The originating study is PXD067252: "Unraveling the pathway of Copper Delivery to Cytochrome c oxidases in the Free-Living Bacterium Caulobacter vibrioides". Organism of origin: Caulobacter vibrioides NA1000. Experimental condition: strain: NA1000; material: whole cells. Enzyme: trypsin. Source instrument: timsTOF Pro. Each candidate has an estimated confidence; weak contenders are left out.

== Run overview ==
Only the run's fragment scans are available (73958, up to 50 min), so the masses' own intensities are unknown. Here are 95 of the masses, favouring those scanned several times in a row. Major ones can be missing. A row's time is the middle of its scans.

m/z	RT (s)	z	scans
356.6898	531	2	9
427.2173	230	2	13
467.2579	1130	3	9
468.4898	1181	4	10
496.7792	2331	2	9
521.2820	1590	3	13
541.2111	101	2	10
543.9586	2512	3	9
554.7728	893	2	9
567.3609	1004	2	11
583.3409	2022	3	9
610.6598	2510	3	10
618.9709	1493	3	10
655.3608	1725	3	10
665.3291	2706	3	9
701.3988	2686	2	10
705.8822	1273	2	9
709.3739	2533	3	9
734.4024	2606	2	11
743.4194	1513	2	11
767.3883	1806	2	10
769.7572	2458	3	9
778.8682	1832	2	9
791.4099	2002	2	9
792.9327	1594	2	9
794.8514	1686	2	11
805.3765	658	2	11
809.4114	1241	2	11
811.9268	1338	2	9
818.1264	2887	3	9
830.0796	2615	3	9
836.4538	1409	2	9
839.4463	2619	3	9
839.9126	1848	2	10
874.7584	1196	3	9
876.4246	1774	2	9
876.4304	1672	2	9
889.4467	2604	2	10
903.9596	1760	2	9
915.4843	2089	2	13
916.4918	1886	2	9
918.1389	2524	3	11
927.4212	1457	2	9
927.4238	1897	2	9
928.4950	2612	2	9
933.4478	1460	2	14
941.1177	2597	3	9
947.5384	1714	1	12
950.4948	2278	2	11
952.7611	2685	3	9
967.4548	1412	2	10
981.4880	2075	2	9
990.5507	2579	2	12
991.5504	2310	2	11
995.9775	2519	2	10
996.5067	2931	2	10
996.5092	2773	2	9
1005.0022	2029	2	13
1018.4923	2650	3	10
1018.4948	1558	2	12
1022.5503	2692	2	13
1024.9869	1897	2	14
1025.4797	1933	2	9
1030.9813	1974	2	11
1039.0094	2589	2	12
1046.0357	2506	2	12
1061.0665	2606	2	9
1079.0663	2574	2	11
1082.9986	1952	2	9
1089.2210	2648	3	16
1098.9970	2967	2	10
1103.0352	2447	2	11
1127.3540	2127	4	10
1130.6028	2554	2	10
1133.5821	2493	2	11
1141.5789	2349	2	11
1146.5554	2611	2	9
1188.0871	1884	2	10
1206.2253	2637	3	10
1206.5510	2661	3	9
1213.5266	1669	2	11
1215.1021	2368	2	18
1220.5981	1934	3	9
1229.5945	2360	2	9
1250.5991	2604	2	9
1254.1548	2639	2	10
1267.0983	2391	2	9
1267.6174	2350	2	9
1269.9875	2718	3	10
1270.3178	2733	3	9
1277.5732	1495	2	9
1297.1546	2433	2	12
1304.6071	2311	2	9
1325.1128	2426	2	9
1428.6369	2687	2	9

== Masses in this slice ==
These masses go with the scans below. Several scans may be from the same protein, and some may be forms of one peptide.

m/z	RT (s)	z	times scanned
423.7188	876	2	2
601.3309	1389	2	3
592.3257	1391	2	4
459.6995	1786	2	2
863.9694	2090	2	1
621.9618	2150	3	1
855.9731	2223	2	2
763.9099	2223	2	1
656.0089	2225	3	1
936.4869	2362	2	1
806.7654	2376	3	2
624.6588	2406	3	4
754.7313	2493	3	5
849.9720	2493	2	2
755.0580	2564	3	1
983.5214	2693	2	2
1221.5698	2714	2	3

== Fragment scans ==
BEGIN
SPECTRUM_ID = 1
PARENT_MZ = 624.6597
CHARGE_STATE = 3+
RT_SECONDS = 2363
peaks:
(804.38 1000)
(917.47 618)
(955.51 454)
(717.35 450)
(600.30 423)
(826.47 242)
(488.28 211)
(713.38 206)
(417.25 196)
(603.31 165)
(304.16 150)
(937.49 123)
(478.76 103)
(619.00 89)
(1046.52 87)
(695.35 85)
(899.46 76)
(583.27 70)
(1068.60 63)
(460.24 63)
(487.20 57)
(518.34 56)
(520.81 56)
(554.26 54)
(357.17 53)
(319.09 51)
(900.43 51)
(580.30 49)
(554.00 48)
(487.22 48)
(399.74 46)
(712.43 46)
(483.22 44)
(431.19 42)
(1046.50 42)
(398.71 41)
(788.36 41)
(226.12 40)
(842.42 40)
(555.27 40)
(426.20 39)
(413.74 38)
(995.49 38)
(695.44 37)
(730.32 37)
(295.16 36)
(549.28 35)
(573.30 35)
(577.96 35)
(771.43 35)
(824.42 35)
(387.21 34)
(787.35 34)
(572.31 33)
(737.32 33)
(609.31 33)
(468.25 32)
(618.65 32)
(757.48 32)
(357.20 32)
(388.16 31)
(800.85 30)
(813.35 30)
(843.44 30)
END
Peak annotations:
m/z 304.16: y2
m/z 417.25: y3
m/z 488.28: y4
m/z 603.31: y5
m/z 717.35: y6
m/z 804.38: y7
m/z 917.47: y8
m/z 1046.52: y9
m/z 580.30: y10(2+)
m/z 487.22: b4
m/z 600.30: b5
m/z 713.38: b6
m/z 357.20: b6(2+)
m/z 826.47: b7
m/z 413.74: b7(2+)
m/z 955.51: b8
m/z 1068.60: b9
m/z 787.35: y7-17
m/z 899.46: y8-18
m/z 900.43: y8-17
m/z 226.12: b2-18
m/z 583.27: b5-17
m/z 937.49: b8-18
m/z 618.65: parent-18(3+)
m/z 619.00: parent-17(3+)
Best candidate: DKDQILLEISNDAIER [almost certain, 99%]
Source protein: TetR-family transcriptional regulator (CCNA_01248, A0A0H3C8Z6)

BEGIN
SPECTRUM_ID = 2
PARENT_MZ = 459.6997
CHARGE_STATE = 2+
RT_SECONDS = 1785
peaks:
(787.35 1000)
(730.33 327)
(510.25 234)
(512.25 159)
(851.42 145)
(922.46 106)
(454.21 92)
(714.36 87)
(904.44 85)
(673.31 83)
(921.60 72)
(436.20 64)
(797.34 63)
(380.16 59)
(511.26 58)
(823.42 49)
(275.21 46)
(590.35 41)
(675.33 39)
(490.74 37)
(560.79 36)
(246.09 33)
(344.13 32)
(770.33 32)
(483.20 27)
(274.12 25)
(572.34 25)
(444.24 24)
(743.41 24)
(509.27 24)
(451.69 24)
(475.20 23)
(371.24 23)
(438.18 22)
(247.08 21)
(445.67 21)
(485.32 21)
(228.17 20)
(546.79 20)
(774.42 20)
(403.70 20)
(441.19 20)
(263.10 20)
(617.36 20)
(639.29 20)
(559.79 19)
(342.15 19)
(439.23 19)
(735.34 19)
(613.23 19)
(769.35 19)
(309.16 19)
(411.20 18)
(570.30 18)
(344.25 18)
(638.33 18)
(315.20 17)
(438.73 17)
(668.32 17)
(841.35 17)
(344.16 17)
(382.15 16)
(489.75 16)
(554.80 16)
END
Peak annotations:
m/z 510.25: y4
m/z 673.31: y5
m/z 730.33: y6
m/z 787.35: y7
m/z 246.09: b3
m/z 613.23: b6
m/z 436.20: y3-17
m/z 770.33: y7-17
Best candidate: MGGYGFMR [almost certain, 99%]
Source protein: NADH-quinone oxidoreductase chain M (nuoM, A0A0H3C7Z6)

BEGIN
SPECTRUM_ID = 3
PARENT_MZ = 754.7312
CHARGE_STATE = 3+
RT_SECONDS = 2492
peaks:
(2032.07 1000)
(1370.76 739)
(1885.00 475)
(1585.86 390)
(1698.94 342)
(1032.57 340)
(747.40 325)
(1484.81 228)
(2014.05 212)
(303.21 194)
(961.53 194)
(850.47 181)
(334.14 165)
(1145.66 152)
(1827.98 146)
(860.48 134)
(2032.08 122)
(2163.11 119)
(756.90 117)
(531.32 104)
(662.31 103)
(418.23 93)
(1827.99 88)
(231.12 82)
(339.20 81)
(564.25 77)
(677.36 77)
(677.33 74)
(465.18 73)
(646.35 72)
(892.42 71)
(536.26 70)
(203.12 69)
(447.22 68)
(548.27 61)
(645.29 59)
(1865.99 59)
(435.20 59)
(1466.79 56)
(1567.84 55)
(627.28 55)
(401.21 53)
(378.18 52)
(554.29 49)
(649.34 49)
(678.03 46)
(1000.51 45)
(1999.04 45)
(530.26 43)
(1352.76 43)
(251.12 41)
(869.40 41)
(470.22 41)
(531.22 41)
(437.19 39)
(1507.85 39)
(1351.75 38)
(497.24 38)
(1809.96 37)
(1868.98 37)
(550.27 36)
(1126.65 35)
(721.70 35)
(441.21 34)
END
Peak annotations:
m/z 303.21: y2
m/z 531.32: y4
m/z 646.35: y5
m/z 747.40: y6
m/z 860.48: y7
m/z 961.53: y8
m/z 1032.57: y9
m/z 1145.66: y10
m/z 1370.76: y12
m/z 1484.81: y13
m/z 1585.86: y14
m/z 1698.94: y15
m/z 1827.98: y16
m/z 1885.00: y17
m/z 2032.07: y18
m/z 678.03: y18(3+)
m/z 2163.11: y19
m/z 721.70: y19(3+)
m/z 231.12: b2
m/z 378.18: b3
m/z 435.20: b4
m/z 564.25: b5
m/z 677.33: b6
m/z 892.42: b8
m/z 1352.76: y12-18
m/z 1466.79: y13-18
m/z 1567.84: y14-18
m/z 1809.96: y16-18
m/z 2014.05: y18-18
m/z 203.12: a2
m/z 536.26: a5
m/z 649.34: a6
m/z 334.14: FGE internal
m/z 339.20: PQL internal
m/z 401.21: GEIT internal
m/z 441.21: TNPQ internal
m/z 447.22: FGEI internal
m/z 465.18: MFGE internal
Best candidate: VMFGEITNPQLATITDLDKR [almost certain, 99%]
Source protein: NADH-quinone oxidoreductase chain M (nuoM, A0A0H3C7Z6)

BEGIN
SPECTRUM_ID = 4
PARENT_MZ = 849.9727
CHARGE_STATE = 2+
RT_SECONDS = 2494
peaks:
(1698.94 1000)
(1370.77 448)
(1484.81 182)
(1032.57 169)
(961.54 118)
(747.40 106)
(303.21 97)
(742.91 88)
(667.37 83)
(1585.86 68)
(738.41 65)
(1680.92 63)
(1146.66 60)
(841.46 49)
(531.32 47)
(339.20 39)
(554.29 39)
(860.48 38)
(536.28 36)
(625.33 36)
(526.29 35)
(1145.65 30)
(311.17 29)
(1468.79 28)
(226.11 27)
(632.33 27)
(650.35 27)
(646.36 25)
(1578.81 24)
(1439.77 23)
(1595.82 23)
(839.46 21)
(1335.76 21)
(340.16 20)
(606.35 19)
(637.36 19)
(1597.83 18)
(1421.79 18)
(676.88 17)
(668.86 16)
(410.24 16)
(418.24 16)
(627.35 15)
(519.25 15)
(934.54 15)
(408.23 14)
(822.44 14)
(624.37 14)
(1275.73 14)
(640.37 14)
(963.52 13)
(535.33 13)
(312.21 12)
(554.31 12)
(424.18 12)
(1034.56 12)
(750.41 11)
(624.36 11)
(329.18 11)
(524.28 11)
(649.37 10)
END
Compared with scan 3, this peptide measures about 563.24 Da lighter. The peaks in common include scan 3's y6, y7, y8, y9, y10, y12, y13 and y14. Shifted by that mass: that scan's b8 to 329.18 (b3 here).
Peak annotations:
m/z 303.21: y2
m/z 418.24: y3
m/z 531.32: y4
m/z 646.36: y5
m/z 747.40: y6
m/z 860.48: y7
m/z 961.54: y8
m/z 1032.57: y9
m/z 1145.65: y10
m/z 637.36: y11(2+)
m/z 1370.77: y12
m/z 1484.81: y13
m/z 742.91: y13(2+)
m/z 1585.86: y14
m/z 329.18: b3
m/z 554.29: b5
m/z 667.37: b6
m/z 738.41: b7
m/z 839.46: b8
m/z 676.88: y12-18(2+)
m/z 311.17: b3-18
m/z 408.23: b4-18
m/z 536.28: b5-18
m/z 649.37: b6-18
m/z 650.35: b6-17
m/z 822.44: b8-17
m/z 934.54: b9-18
m/z 526.29: a5
m/z 841.46: parent-17(2+)
m/z 1698.94: parent
m/z 339.20: PQL internal
m/z 410.24: PQLA internal
m/z 624.37: PQLATI internal
Best candidate: ITNPQLATITDLDKR [almost certain, 99%]
Source protein: NADH-quinone oxidoreductase chain M (nuoM, A0A0H3C7Z6)

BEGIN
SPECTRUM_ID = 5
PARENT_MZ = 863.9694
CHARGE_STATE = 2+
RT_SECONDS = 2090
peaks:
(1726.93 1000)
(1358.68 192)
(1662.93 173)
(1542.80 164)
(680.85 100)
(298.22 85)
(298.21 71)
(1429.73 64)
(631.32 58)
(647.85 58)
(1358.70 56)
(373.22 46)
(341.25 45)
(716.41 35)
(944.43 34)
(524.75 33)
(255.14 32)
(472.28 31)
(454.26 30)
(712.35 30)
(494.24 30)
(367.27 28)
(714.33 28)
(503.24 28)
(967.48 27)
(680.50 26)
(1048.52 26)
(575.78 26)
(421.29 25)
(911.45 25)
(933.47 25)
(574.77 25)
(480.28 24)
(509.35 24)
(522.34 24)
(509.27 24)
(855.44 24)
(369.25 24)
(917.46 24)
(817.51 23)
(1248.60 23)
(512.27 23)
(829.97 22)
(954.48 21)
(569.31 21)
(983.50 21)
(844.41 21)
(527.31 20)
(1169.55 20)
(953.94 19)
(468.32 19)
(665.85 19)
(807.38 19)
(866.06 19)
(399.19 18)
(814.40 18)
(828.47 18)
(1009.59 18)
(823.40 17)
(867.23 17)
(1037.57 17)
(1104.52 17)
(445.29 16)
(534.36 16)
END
Peak annotations:
m/z 373.22: y3
m/z 574.77: y10(2+)
m/z 631.32: y11(2+)
m/z 1358.68: y12
m/z 1429.73: y13
m/z 1542.80: y14
m/z 298.21: b3
m/z 369.25: b4
m/z 1037.57: b10
m/z 255.14: y2-17
m/z 983.50: y9-64
m/z 341.25: a4
m/z 855.44: parent-17(2+)
m/z 1726.93: parent
Best candidate: ALLAPITHGYM[Oxidation]AVTPR [highly likely, 90%]
Source protein: Outer membrane lipoprotein (CCNA_03806, A0A0H3CCK7)

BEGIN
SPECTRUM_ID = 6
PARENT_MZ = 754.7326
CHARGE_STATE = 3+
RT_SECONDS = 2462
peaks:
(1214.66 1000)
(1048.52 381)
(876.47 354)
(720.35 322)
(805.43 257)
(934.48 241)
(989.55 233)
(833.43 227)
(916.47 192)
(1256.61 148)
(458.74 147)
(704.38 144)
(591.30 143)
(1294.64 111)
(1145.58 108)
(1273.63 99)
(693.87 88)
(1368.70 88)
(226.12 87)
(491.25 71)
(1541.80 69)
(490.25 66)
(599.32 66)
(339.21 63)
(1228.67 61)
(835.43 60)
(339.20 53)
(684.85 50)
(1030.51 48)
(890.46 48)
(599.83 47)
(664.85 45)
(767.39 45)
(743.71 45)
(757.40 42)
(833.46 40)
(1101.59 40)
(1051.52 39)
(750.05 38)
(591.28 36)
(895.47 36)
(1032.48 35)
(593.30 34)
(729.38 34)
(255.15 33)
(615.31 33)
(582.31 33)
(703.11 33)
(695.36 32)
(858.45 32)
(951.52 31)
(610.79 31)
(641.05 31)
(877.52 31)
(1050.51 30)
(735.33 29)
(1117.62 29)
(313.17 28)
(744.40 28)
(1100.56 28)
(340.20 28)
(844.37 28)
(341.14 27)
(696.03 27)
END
Peak annotations:
m/z 490.25: y4
m/z 704.38: y6
m/z 805.43: y7
m/z 876.47: y8
m/z 989.55: y9
m/z 1117.62: y10
m/z 1214.66: y11
m/z 664.85: y12(2+)
m/z 591.30: b5
m/z 720.35: b6
m/z 833.43: b7
m/z 934.48: b8
m/z 1048.52: b9
m/z 1145.58: b10
m/z 1273.63: b11
m/z 693.87: b12(2+)
m/z 729.38: b13(2+)
m/z 858.45: y8-18
m/z 599.32: y11-17(2+)
m/z 916.47: b8-18
m/z 458.74: b8-18(2+)
m/z 1030.51: b9-18
m/z 1256.61: b11-17
m/z 1368.70: b12-18
m/z 684.85: b12-18(2+)
m/z 226.12: PQ internal
Best candidate: RVMFGEITNPQLATITDLDK [almost certain, 99%]
Source protein: NADH-quinone oxidoreductase chain M (nuoM, A0A0H3C7Z6)

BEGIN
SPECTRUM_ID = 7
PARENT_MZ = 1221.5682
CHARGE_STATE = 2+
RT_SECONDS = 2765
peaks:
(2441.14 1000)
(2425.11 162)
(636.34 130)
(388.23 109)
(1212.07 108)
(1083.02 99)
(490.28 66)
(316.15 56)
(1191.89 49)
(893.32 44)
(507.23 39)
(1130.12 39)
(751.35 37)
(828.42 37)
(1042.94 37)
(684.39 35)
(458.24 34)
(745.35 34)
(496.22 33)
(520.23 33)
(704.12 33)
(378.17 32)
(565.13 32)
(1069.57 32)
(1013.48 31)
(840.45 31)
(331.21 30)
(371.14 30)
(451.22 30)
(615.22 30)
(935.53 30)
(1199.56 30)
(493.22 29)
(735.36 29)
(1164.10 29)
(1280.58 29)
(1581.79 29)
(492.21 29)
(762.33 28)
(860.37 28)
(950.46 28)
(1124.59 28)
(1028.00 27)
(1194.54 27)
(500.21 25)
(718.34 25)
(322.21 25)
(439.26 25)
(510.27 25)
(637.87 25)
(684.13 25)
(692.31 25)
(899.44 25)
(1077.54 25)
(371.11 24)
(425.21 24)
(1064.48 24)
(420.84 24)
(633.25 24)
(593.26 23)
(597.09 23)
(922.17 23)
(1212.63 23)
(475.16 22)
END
Peak annotations: -
Best candidate: no reliable match

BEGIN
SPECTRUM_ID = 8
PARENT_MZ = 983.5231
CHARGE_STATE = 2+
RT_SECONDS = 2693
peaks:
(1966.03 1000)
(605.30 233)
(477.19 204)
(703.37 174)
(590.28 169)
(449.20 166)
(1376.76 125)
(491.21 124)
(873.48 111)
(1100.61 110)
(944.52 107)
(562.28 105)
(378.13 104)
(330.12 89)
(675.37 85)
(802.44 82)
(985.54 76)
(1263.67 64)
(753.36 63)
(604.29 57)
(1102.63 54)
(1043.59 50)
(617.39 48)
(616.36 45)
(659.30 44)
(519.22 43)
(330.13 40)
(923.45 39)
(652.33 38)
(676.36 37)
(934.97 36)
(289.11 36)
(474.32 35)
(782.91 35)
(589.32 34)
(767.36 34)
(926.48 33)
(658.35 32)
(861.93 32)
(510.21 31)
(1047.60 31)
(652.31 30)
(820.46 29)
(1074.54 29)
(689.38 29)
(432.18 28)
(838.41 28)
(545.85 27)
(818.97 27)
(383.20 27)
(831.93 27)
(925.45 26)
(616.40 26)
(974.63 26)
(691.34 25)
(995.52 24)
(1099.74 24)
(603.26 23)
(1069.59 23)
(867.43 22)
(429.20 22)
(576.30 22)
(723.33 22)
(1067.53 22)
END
Peak annotations:
m/z 590.28: y4
m/z 753.36: y5
m/z 1100.61: b12
m/z 1376.76: b14
m/z 1966.03: parent
Best candidate: KIADAVGVSSTALYMHFR [about even, 60%] or another sequence or form [about even, 40%]
Source protein: TetR-family transcriptional regulator (CCNA_01248, A0A0H3C8Z6), if the peptide is right

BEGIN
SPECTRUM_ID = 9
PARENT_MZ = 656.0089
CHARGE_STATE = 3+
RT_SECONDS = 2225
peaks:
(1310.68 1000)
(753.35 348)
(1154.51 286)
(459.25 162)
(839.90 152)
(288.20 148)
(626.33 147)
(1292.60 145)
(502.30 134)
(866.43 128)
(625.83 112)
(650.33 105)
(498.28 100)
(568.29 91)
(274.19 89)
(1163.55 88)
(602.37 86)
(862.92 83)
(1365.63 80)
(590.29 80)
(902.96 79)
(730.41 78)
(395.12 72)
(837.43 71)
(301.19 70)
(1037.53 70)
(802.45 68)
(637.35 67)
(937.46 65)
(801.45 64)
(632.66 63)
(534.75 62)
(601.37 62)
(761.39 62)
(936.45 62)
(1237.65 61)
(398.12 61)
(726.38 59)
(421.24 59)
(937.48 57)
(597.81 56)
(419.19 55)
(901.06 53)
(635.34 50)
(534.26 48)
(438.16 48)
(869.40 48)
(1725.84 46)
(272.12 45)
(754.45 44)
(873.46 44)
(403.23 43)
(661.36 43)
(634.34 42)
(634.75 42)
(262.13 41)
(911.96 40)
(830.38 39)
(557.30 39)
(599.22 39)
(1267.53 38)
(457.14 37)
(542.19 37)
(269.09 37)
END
Peak annotations:
m/z 459.25: y3
m/z 590.29: y4
m/z 753.35: y5
m/z 866.43: y6
m/z 937.48: y7
m/z 862.92: y16(2+)
m/z 754.45: b8
m/z 421.24: b9(2+)
m/z 761.39: y14-17(2+)
m/z 650.33: parent-17(3+)
Best candidate: KIADAVGVSSTALYMHFR [highly likely, 90%]
Source protein: TetR-family transcriptional regulator (CCNA_01248, A0A0H3C8Z6)

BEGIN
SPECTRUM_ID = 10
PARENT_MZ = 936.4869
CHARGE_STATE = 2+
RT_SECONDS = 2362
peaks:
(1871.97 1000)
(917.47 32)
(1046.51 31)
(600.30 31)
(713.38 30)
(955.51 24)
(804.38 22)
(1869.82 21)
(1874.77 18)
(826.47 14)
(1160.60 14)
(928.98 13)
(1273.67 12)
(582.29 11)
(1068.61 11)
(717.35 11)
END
The same neutral mass as scan 1, in a different charge state and at about the same time. Shared peaks include that scan's b6, b7, b8, b9, y6, y7, y8 and y9.
Peak annotations:
m/z 717.35: y6
m/z 804.38: y7
m/z 917.47: y8
m/z 1046.51: y9
m/z 600.30: b5
m/z 713.38: b6
m/z 826.47: b7
m/z 955.51: b8
m/z 1068.61: b9
m/z 582.29: b5-18
m/z 1871.97: parent
Best candidate: DKDQILLEISNDAIER [highly likely, 90%]
Source protein: TetR-family transcriptional regulator (CCNA_01248, A0A0H3C8Z6)

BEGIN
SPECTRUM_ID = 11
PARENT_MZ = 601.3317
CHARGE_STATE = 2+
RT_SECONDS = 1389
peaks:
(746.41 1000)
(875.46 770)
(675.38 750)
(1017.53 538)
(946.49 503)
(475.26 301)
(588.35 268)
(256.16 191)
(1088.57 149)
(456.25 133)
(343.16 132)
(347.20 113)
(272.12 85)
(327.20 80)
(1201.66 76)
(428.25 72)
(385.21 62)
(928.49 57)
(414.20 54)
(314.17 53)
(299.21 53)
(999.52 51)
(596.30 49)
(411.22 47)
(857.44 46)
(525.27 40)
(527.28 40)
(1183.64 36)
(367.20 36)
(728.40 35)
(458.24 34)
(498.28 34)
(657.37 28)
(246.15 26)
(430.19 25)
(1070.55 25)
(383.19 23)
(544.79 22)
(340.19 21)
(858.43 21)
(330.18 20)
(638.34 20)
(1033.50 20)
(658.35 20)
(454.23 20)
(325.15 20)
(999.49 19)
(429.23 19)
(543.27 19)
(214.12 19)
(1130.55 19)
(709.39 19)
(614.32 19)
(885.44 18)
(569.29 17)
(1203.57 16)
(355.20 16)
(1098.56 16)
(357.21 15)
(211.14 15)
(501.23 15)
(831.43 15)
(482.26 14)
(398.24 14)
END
Peak annotations:
m/z 246.15: y2
m/z 347.20: y3
m/z 475.26: y4
m/z 588.35: y5
m/z 675.38: y6
m/z 746.41: y7
m/z 875.46: y8
m/z 946.49: y9
m/z 1017.53: y10
m/z 1088.57: y11
m/z 544.79: y11(2+)
m/z 256.16: b3
m/z 327.20: b4
m/z 456.25: b5
m/z 527.28: b6
m/z 614.32: b7
m/z 330.18: y3-17
m/z 458.24: y4-17
m/z 657.37: y6-18
m/z 658.35: y6-17
m/z 728.40: y7-18
m/z 857.44: y8-18
m/z 858.43: y8-17
m/z 429.23: y8-18(2+)
m/z 928.49: y9-18
m/z 999.52: y10-18
m/z 1070.55: y11-18
m/z 596.30: b7-18
m/z 709.39: b8-18
m/z 299.21: a4
m/z 428.25: a5
m/z 1201.66: parent
m/z 214.12: AAA internal
m/z 272.12: AAE internal
m/z 343.16: AAAE internal
Best candidate: LAAAEASIQTAR [almost certain, 99%]
Source protein: ATP synthase subunit b (atpF, A0A0H3C3F7)

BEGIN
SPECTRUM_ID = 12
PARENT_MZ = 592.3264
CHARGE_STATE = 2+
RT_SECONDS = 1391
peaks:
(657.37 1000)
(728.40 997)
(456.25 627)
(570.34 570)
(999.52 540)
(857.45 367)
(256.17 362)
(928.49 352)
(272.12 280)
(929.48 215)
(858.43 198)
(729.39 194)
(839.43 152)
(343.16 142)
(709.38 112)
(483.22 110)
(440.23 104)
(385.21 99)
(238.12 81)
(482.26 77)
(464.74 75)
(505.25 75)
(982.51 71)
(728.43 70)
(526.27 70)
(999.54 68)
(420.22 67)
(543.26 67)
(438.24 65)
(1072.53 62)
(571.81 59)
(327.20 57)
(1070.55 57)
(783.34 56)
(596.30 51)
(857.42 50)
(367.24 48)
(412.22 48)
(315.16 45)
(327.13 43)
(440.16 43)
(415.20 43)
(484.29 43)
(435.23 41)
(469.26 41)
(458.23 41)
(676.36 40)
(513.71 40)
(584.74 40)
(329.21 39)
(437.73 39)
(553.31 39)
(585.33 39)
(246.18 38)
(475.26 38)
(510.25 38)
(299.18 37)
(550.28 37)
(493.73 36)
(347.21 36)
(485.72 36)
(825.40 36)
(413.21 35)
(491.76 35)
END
Peak annotations:
m/z 570.34: y5
m/z 657.37: y6
m/z 728.40: y7
m/z 857.45: y8
m/z 928.49: y9
m/z 464.74: y9(2+)
m/z 999.52: y10
m/z 1070.55: y11
m/z 256.17: b3
m/z 327.20: b4
m/z 456.25: b5
m/z 440.23: y4-17
m/z 553.31: y5-17
m/z 839.43: y8-18
m/z 420.22: y8-18(2+)
m/z 982.51: y10-17
m/z 438.24: b5-18
m/z 596.30: b7-18
m/z 709.38: b8-18
m/z 272.12: AAE internal
m/z 343.16: AAAE internal
m/z 412.22: SIQT[Dehydrated] internal
Best candidate: LAAAEASIQT[Dehydrated]AR [about even, 50%] or LAAAEAS[Dehydrated]IQTAR [less likely, 5%] or another sequence or form [about even, 45%]
Source protein: ATP synthase subunit b (atpF, A0A0H3C3F7), if the peptide is right

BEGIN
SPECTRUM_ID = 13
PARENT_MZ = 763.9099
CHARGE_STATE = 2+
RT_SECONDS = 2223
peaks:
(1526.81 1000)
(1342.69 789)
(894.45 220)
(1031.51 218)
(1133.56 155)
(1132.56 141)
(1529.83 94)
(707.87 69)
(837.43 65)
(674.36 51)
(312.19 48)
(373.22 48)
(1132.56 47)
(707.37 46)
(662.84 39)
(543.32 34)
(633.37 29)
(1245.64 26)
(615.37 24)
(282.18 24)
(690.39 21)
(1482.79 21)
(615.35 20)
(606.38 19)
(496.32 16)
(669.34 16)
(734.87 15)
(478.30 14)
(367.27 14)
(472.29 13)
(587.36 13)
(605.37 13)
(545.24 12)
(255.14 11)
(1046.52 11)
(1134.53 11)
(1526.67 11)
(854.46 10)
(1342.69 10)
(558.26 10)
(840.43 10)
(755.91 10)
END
Peak annotations:
m/z 373.22: y3
m/z 472.29: y4
m/z 543.32: y5
m/z 674.36: y6
m/z 837.43: y7
m/z 894.45: y8
m/z 1031.51: y9
m/z 1132.56: y10
m/z 1245.64: y11
m/z 1342.69: y12
m/z 707.37: y13(2+)
m/z 282.18: b3
m/z 496.32: b5
m/z 633.37: b6
m/z 690.39: b7
m/z 255.14: y2-17
m/z 558.26: y10-17(2+)
m/z 662.84: y12-18(2+)
m/z 478.30: b5-18
m/z 615.37: b6-18
m/z 1526.81: parent
m/z 312.19: PIT internal
m/z 669.34: PITHGY internal
m/z 707.87: y13(2+)+i
m/z 1133.56: y10+i
Best candidate: LAPITHGYMAVTPR [almost certain, 99%]
Source protein: Outer membrane lipoprotein (CCNA_03806, A0A0H3CCK7)

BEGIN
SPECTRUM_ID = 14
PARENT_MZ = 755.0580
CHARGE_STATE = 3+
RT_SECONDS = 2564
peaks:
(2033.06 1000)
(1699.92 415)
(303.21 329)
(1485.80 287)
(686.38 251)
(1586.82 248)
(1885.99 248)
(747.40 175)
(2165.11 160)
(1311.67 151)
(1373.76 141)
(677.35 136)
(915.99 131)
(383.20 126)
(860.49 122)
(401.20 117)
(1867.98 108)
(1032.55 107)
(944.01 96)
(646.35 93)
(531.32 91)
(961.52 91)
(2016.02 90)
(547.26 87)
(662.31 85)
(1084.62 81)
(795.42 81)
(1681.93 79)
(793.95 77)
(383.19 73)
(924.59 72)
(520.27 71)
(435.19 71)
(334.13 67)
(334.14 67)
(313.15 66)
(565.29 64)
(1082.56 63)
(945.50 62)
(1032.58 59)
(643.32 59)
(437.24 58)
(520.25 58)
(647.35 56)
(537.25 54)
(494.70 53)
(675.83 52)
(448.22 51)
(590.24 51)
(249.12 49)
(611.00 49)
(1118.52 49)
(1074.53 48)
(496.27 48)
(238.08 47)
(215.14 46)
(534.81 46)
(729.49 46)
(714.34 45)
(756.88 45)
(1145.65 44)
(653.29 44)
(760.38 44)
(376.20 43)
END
Against scan 3, this peptide measures about 0.98 Da heavier. Recurring here: that scan's y2, y4, y5, y6, y7, y8, y9 and y10. Moved by the same mass: scan 3's y13 to 1485.80, y14 to 1586.82, y15 to 1699.92, y17 to 1885.99, y18 to 2033.06.
Peak annotations:
m/z 303.21: y2
m/z 531.32: y4
m/z 646.35: y5
m/z 747.40: y6
m/z 860.49: y7
m/z 961.52: y8
m/z 1032.58: y9
m/z 1145.65: y10
m/z 686.38: y12(2+)
m/z 1485.80: y13
m/z 1586.82: y14
m/z 1699.92: y15
m/z 1885.99: y17
m/z 2033.06: y18
m/z 1082.56: y19(2+)
m/z 1118.52: b10
m/z 1681.93: y15-18
m/z 1867.98: y17-18
m/z 2016.02: y18-17
m/z 760.38: b7-18
m/z 215.14: IT internal
m/z 313.15: TNP internal
m/z 334.14: FGE internal
m/z 401.20: GEIT internal
Best candidate: VMFGEITNPQ[Deamidated]LATITDLDKR [highly likely, 95%]
Source protein: NADH-quinone oxidoreductase chain M (nuoM, A0A0H3C7Z6)

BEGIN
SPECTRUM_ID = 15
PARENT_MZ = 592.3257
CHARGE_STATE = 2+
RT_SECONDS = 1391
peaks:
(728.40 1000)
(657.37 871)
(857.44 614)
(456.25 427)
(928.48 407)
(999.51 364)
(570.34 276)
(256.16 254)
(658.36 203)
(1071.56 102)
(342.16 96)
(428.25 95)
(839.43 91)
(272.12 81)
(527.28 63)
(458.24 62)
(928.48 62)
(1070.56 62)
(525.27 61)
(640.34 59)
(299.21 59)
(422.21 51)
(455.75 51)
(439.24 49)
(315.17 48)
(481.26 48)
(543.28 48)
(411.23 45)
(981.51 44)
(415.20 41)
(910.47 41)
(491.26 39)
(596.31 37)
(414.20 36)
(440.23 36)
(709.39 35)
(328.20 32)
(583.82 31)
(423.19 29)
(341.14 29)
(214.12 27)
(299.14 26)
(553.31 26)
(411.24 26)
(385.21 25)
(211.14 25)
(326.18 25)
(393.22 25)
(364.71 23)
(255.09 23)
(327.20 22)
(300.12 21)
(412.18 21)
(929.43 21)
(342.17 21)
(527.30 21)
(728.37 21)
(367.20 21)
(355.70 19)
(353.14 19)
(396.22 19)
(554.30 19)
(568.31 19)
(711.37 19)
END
Compared with scan 11, this peptide measures about 18.01 Da lighter. Shared peaks include scan 11's b3, b4, b5 and b6. Shifted by that mass: that scan's y5 to 570.34, y6 to 657.37, y7 to 728.40, y8 to 857.44, y9 to 928.48.
Peak annotations:
m/z 570.34: y5
m/z 657.37: y6
m/z 728.40: y7
m/z 364.71: y7(2+)
m/z 857.44: y8
m/z 928.48: y9
m/z 999.51: y10
m/z 1070.56: y11
m/z 256.16: b3
m/z 327.20: b4
m/z 456.25: b5
m/z 527.28: b6
m/z 439.24: y4-18
m/z 440.23: y4-17
m/z 553.31: y5-17
m/z 640.34: y6-17
m/z 711.37: y7-17
m/z 355.70: y7-18(2+)
m/z 839.43: y8-18
m/z 910.47: y9-18
m/z 455.75: y9-18(2+)
m/z 981.51: y10-18
m/z 491.26: y10-18(2+)
m/z 596.31: b7-18
m/z 709.39: b8-18
m/z 299.21: a4
m/z 428.25: a5
m/z 583.82: parent-17(2+)
m/z 272.12: AAE internal
Best candidate: LAAAEASIQT[Dehydrated]AR [highly likely, 85%] or another sequence or form [less likely, 15%]
Source protein: ATP synthase subunit b (atpF, A0A0H3C3F7)

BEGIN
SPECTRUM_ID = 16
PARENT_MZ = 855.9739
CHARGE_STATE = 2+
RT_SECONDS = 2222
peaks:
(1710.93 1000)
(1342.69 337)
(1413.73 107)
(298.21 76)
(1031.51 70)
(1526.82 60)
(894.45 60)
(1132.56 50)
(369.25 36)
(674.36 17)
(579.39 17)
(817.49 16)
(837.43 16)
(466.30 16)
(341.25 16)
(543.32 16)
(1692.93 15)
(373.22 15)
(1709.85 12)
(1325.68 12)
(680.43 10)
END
Compared with scan 5, the neutral mass is about 15.99 Da lighter. Recurring here: scan 5's b3, b4 and y3. Moved by the same mass: scan 5's y12 to 1342.69, y13 to 1413.73, y14 to 1526.82.
Peak annotations:
m/z 373.22: y3
m/z 543.32: y5
m/z 674.36: y6
m/z 837.43: y7
m/z 894.45: y8
m/z 1031.51: y9
m/z 1132.56: y10
m/z 1342.69: y12
m/z 1413.73: y13
m/z 1526.82: y14
m/z 298.21: b3
m/z 369.25: b4
m/z 466.30: b5
m/z 579.39: b6
m/z 680.43: b7
m/z 817.49: b8
m/z 1325.68: y12-17
m/z 341.25: a4
m/z 1710.93: parent
Best candidate: ALLAPITHGYMAVTPR [almost certain, 99%]
Source protein: Outer membrane lipoprotein (CCNA_03806, A0A0H3CCK7)

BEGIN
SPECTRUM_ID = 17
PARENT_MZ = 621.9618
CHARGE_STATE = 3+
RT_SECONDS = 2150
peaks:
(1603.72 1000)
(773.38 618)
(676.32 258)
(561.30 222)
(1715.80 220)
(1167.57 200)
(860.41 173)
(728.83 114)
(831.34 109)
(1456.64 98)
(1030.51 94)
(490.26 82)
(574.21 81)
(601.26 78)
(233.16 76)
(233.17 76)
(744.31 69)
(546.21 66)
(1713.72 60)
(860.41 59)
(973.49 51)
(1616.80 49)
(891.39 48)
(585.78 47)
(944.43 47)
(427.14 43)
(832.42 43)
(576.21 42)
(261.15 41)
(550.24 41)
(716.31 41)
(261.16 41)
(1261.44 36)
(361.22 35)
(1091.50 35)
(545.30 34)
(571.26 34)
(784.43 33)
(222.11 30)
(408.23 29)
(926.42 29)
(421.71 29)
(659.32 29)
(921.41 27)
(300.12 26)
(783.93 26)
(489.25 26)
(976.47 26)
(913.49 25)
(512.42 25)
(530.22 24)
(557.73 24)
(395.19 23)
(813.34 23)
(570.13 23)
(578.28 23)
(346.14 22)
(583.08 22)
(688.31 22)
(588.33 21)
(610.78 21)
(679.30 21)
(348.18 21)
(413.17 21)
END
Peak annotations:
m/z 361.22: y3
m/z 490.26: y4
m/z 561.30: y5
m/z 676.32: y6
m/z 773.38: y7
m/z 860.41: y8
m/z 973.49: y9
m/z 1030.51: y10
m/z 1167.57: y11
m/z 1456.64: y13
m/z 728.83: y13(2+)
m/z 1603.72: y14
m/z 261.16: b2
m/z 408.23: b3
m/z 891.39: b7
m/z 1091.50: b9
m/z 679.30: b5-18
m/z 233.17: a2
m/z 300.12: SPD internal
m/z 427.14: C[Carbamidomethyl]EH internal
m/z 574.21: FC[Carbamidomethyl]EH internal
Best candidate: FLFC[Carbamidomethyl]EHGLSPDAEVSR [almost certain, 99%]
Source protein: S-adenosylmethionine-dependent methyltransferase (CCNA_03595, A0A0H3CFD5)

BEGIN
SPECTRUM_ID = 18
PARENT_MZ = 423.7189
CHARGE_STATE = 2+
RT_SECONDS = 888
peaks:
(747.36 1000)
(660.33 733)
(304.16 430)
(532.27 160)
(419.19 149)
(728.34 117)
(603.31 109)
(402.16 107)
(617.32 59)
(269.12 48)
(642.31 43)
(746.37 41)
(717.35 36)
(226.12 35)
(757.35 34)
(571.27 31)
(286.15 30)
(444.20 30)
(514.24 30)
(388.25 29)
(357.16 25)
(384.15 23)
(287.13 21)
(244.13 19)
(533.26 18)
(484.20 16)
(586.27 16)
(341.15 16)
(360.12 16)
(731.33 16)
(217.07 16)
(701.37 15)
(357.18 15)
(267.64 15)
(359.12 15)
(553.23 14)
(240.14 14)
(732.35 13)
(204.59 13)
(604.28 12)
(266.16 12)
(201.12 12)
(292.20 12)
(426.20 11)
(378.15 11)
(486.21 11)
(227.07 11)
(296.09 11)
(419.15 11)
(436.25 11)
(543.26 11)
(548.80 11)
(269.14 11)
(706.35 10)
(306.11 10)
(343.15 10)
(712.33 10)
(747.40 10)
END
Peak annotations:
m/z 304.16: y2
m/z 419.19: y3
m/z 532.27: y4
m/z 603.31: y5
m/z 660.33: y6
m/z 747.36: y7
m/z 244.13: b3
m/z 286.15: y2-18
m/z 287.13: y2-17
m/z 402.16: y3-17
m/z 642.31: y6-18
m/z 226.12: b3-18
m/z 357.18: GAID internal
Best candidate: VSGAIDER [almost certain, 99%]
Source protein: ATP synthase subunit b (atpF, A0A0H3C3F7)

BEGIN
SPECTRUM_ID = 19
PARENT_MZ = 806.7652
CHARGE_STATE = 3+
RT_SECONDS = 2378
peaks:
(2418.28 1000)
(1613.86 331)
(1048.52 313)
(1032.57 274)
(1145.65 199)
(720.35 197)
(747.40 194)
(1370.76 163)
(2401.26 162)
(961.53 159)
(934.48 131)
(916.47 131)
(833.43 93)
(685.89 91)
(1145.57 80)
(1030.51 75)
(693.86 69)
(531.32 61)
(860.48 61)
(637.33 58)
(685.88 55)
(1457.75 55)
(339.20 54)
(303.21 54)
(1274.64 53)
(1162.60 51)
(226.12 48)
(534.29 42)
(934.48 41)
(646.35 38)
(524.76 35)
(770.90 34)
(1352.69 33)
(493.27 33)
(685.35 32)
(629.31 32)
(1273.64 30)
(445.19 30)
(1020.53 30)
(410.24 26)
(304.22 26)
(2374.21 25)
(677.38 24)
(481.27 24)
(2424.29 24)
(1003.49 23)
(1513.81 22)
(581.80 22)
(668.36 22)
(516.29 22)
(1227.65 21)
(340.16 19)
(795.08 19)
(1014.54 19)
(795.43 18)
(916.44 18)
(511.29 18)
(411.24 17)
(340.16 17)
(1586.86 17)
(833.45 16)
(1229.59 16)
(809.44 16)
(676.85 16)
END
Compared with scan 6, the neutral mass is about 156.10 Da heavier. Recurring here: that scan's b6, b7, b8, b9, b10, b11 and b12(2+). Moved by the same mass: scan 6's y4 to 646.35 (y5 here), y6 to 860.48 (y7 here), y7 to 961.53 (y8 here), y8 to 1032.57 (y9 here), y9 to 1145.65 (y10 here).
Peak annotations:
m/z 303.21: y2
m/z 531.32: y4
m/z 646.35: y5
m/z 747.40: y6
m/z 860.48: y7
m/z 961.53: y8
m/z 481.27: y8(2+)
m/z 1032.57: y9
m/z 1145.65: y10
m/z 1370.76: y12
m/z 685.89: y12(2+)
m/z 534.29: b4
m/z 720.35: b6
m/z 833.43: b7
m/z 934.48: b8
m/z 1048.52: b9
m/z 524.76: b9(2+)
m/z 1145.57: b10
m/z 1273.64: b11
m/z 637.33: b11(2+)
m/z 693.86: b12(2+)
m/z 1457.75: b13
m/z 629.31: y5-17
m/z 1014.54: y9-18
m/z 677.38: y12-17(2+)
m/z 916.47: b8-18
m/z 1030.51: b9-18
m/z 685.35: b12-17(2+)
m/z 770.90: b14-18(2+)
m/z 1020.53: a9
m/z 2418.28: parent
m/z 226.12: PQ internal
m/z 339.20: PQL internal
m/z 340.16: NPQ internal
m/z 410.24: PQLA internal
m/z 445.19: TDLD internal
m/z 511.29: PQLAT internal
Best candidate: RVMFGEITNPQLATITDLDKR [almost certain, 99%]
Source protein: NADH-quinone oxidoreductase chain M (nuoM, A0A0H3C7Z6)

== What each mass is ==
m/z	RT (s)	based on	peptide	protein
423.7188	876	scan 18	VSGAIDER	atpF
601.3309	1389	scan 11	LAAAEASIQTAR	atpF
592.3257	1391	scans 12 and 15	LAAAEASIQT[Dehydrated]AR	atpF
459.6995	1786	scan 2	MGGYGFMR	nuoM
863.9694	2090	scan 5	ALLAPITHGYM[Oxidation]AVTPR	Outer membrane lipoprotein (A0A0H3CCK7)
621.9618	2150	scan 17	FLFC[Carbamidomethyl]EHGLSPDAEVSR	S-adenosylmethionine-dependent methyltransferase (A0A0H3CFD5)
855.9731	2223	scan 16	ALLAPITHGYMAVTPR	Outer membrane lipoprotein (A0A0H3CCK7)
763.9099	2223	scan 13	LAPITHGYMAVTPR	Outer membrane lipoprotein (A0A0H3CCK7)
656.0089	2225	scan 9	KIADAVGVSSTALYMHFR	TetR-family transcriptional regulator (A0A0H3C8Z6)
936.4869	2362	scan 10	DKDQILLEISNDAIER	TetR-family transcriptional regulator (A0A0H3C8Z6)
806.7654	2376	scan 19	RVMFGEITNPQLATITDLDKR	nuoM
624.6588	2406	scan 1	DKDQILLEISNDAIER	TetR-family transcriptional regulator (A0A0H3C8Z6)
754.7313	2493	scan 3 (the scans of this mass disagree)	VMFGEITNPQLATITDLDKR	nuoM
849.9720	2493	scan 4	ITNPQLATITDLDKR	nuoM
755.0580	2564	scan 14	VMFGEITNPQ[Deamidated]LATITDLDKR	nuoM
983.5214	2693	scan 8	KIADAVGVSSTALYMHFR (uncertain)	TetR-family transcriptional regulator (A0A0H3C8Z6), if the peptide is right
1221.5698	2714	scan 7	unknown	-

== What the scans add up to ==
- Scans 1, 9 and 10: 2 peptides of TetR-family transcriptional regulator (CCNA_01248, A0A0H3C8Z6). These scans cover residues 46-79 of its 211 residues. Scan 8 may belong here too.
- Scans 2, 3, 4, 6, 14 and 19: 5 peptides of NADH-quinone oxidoreductase chain M (nuoM, A0A0H3C7Z6). These scans cover residues 261-268 and 437-457 of its 500 residues.
- Scans 5, 13 and 16: 2 peptides of Outer membrane lipoprotein (CCNA_03806, A0A0H3CCK7). These scans cover residues 81-96 of its 286 residues.
- Scans 11, 15 and 18: 2 peptides of ATP synthase subunit b (atpF, A0A0H3C3F7). These scans cover residues 56-63 and 129-140 of its 177 residues. Scan 12 may belong here too.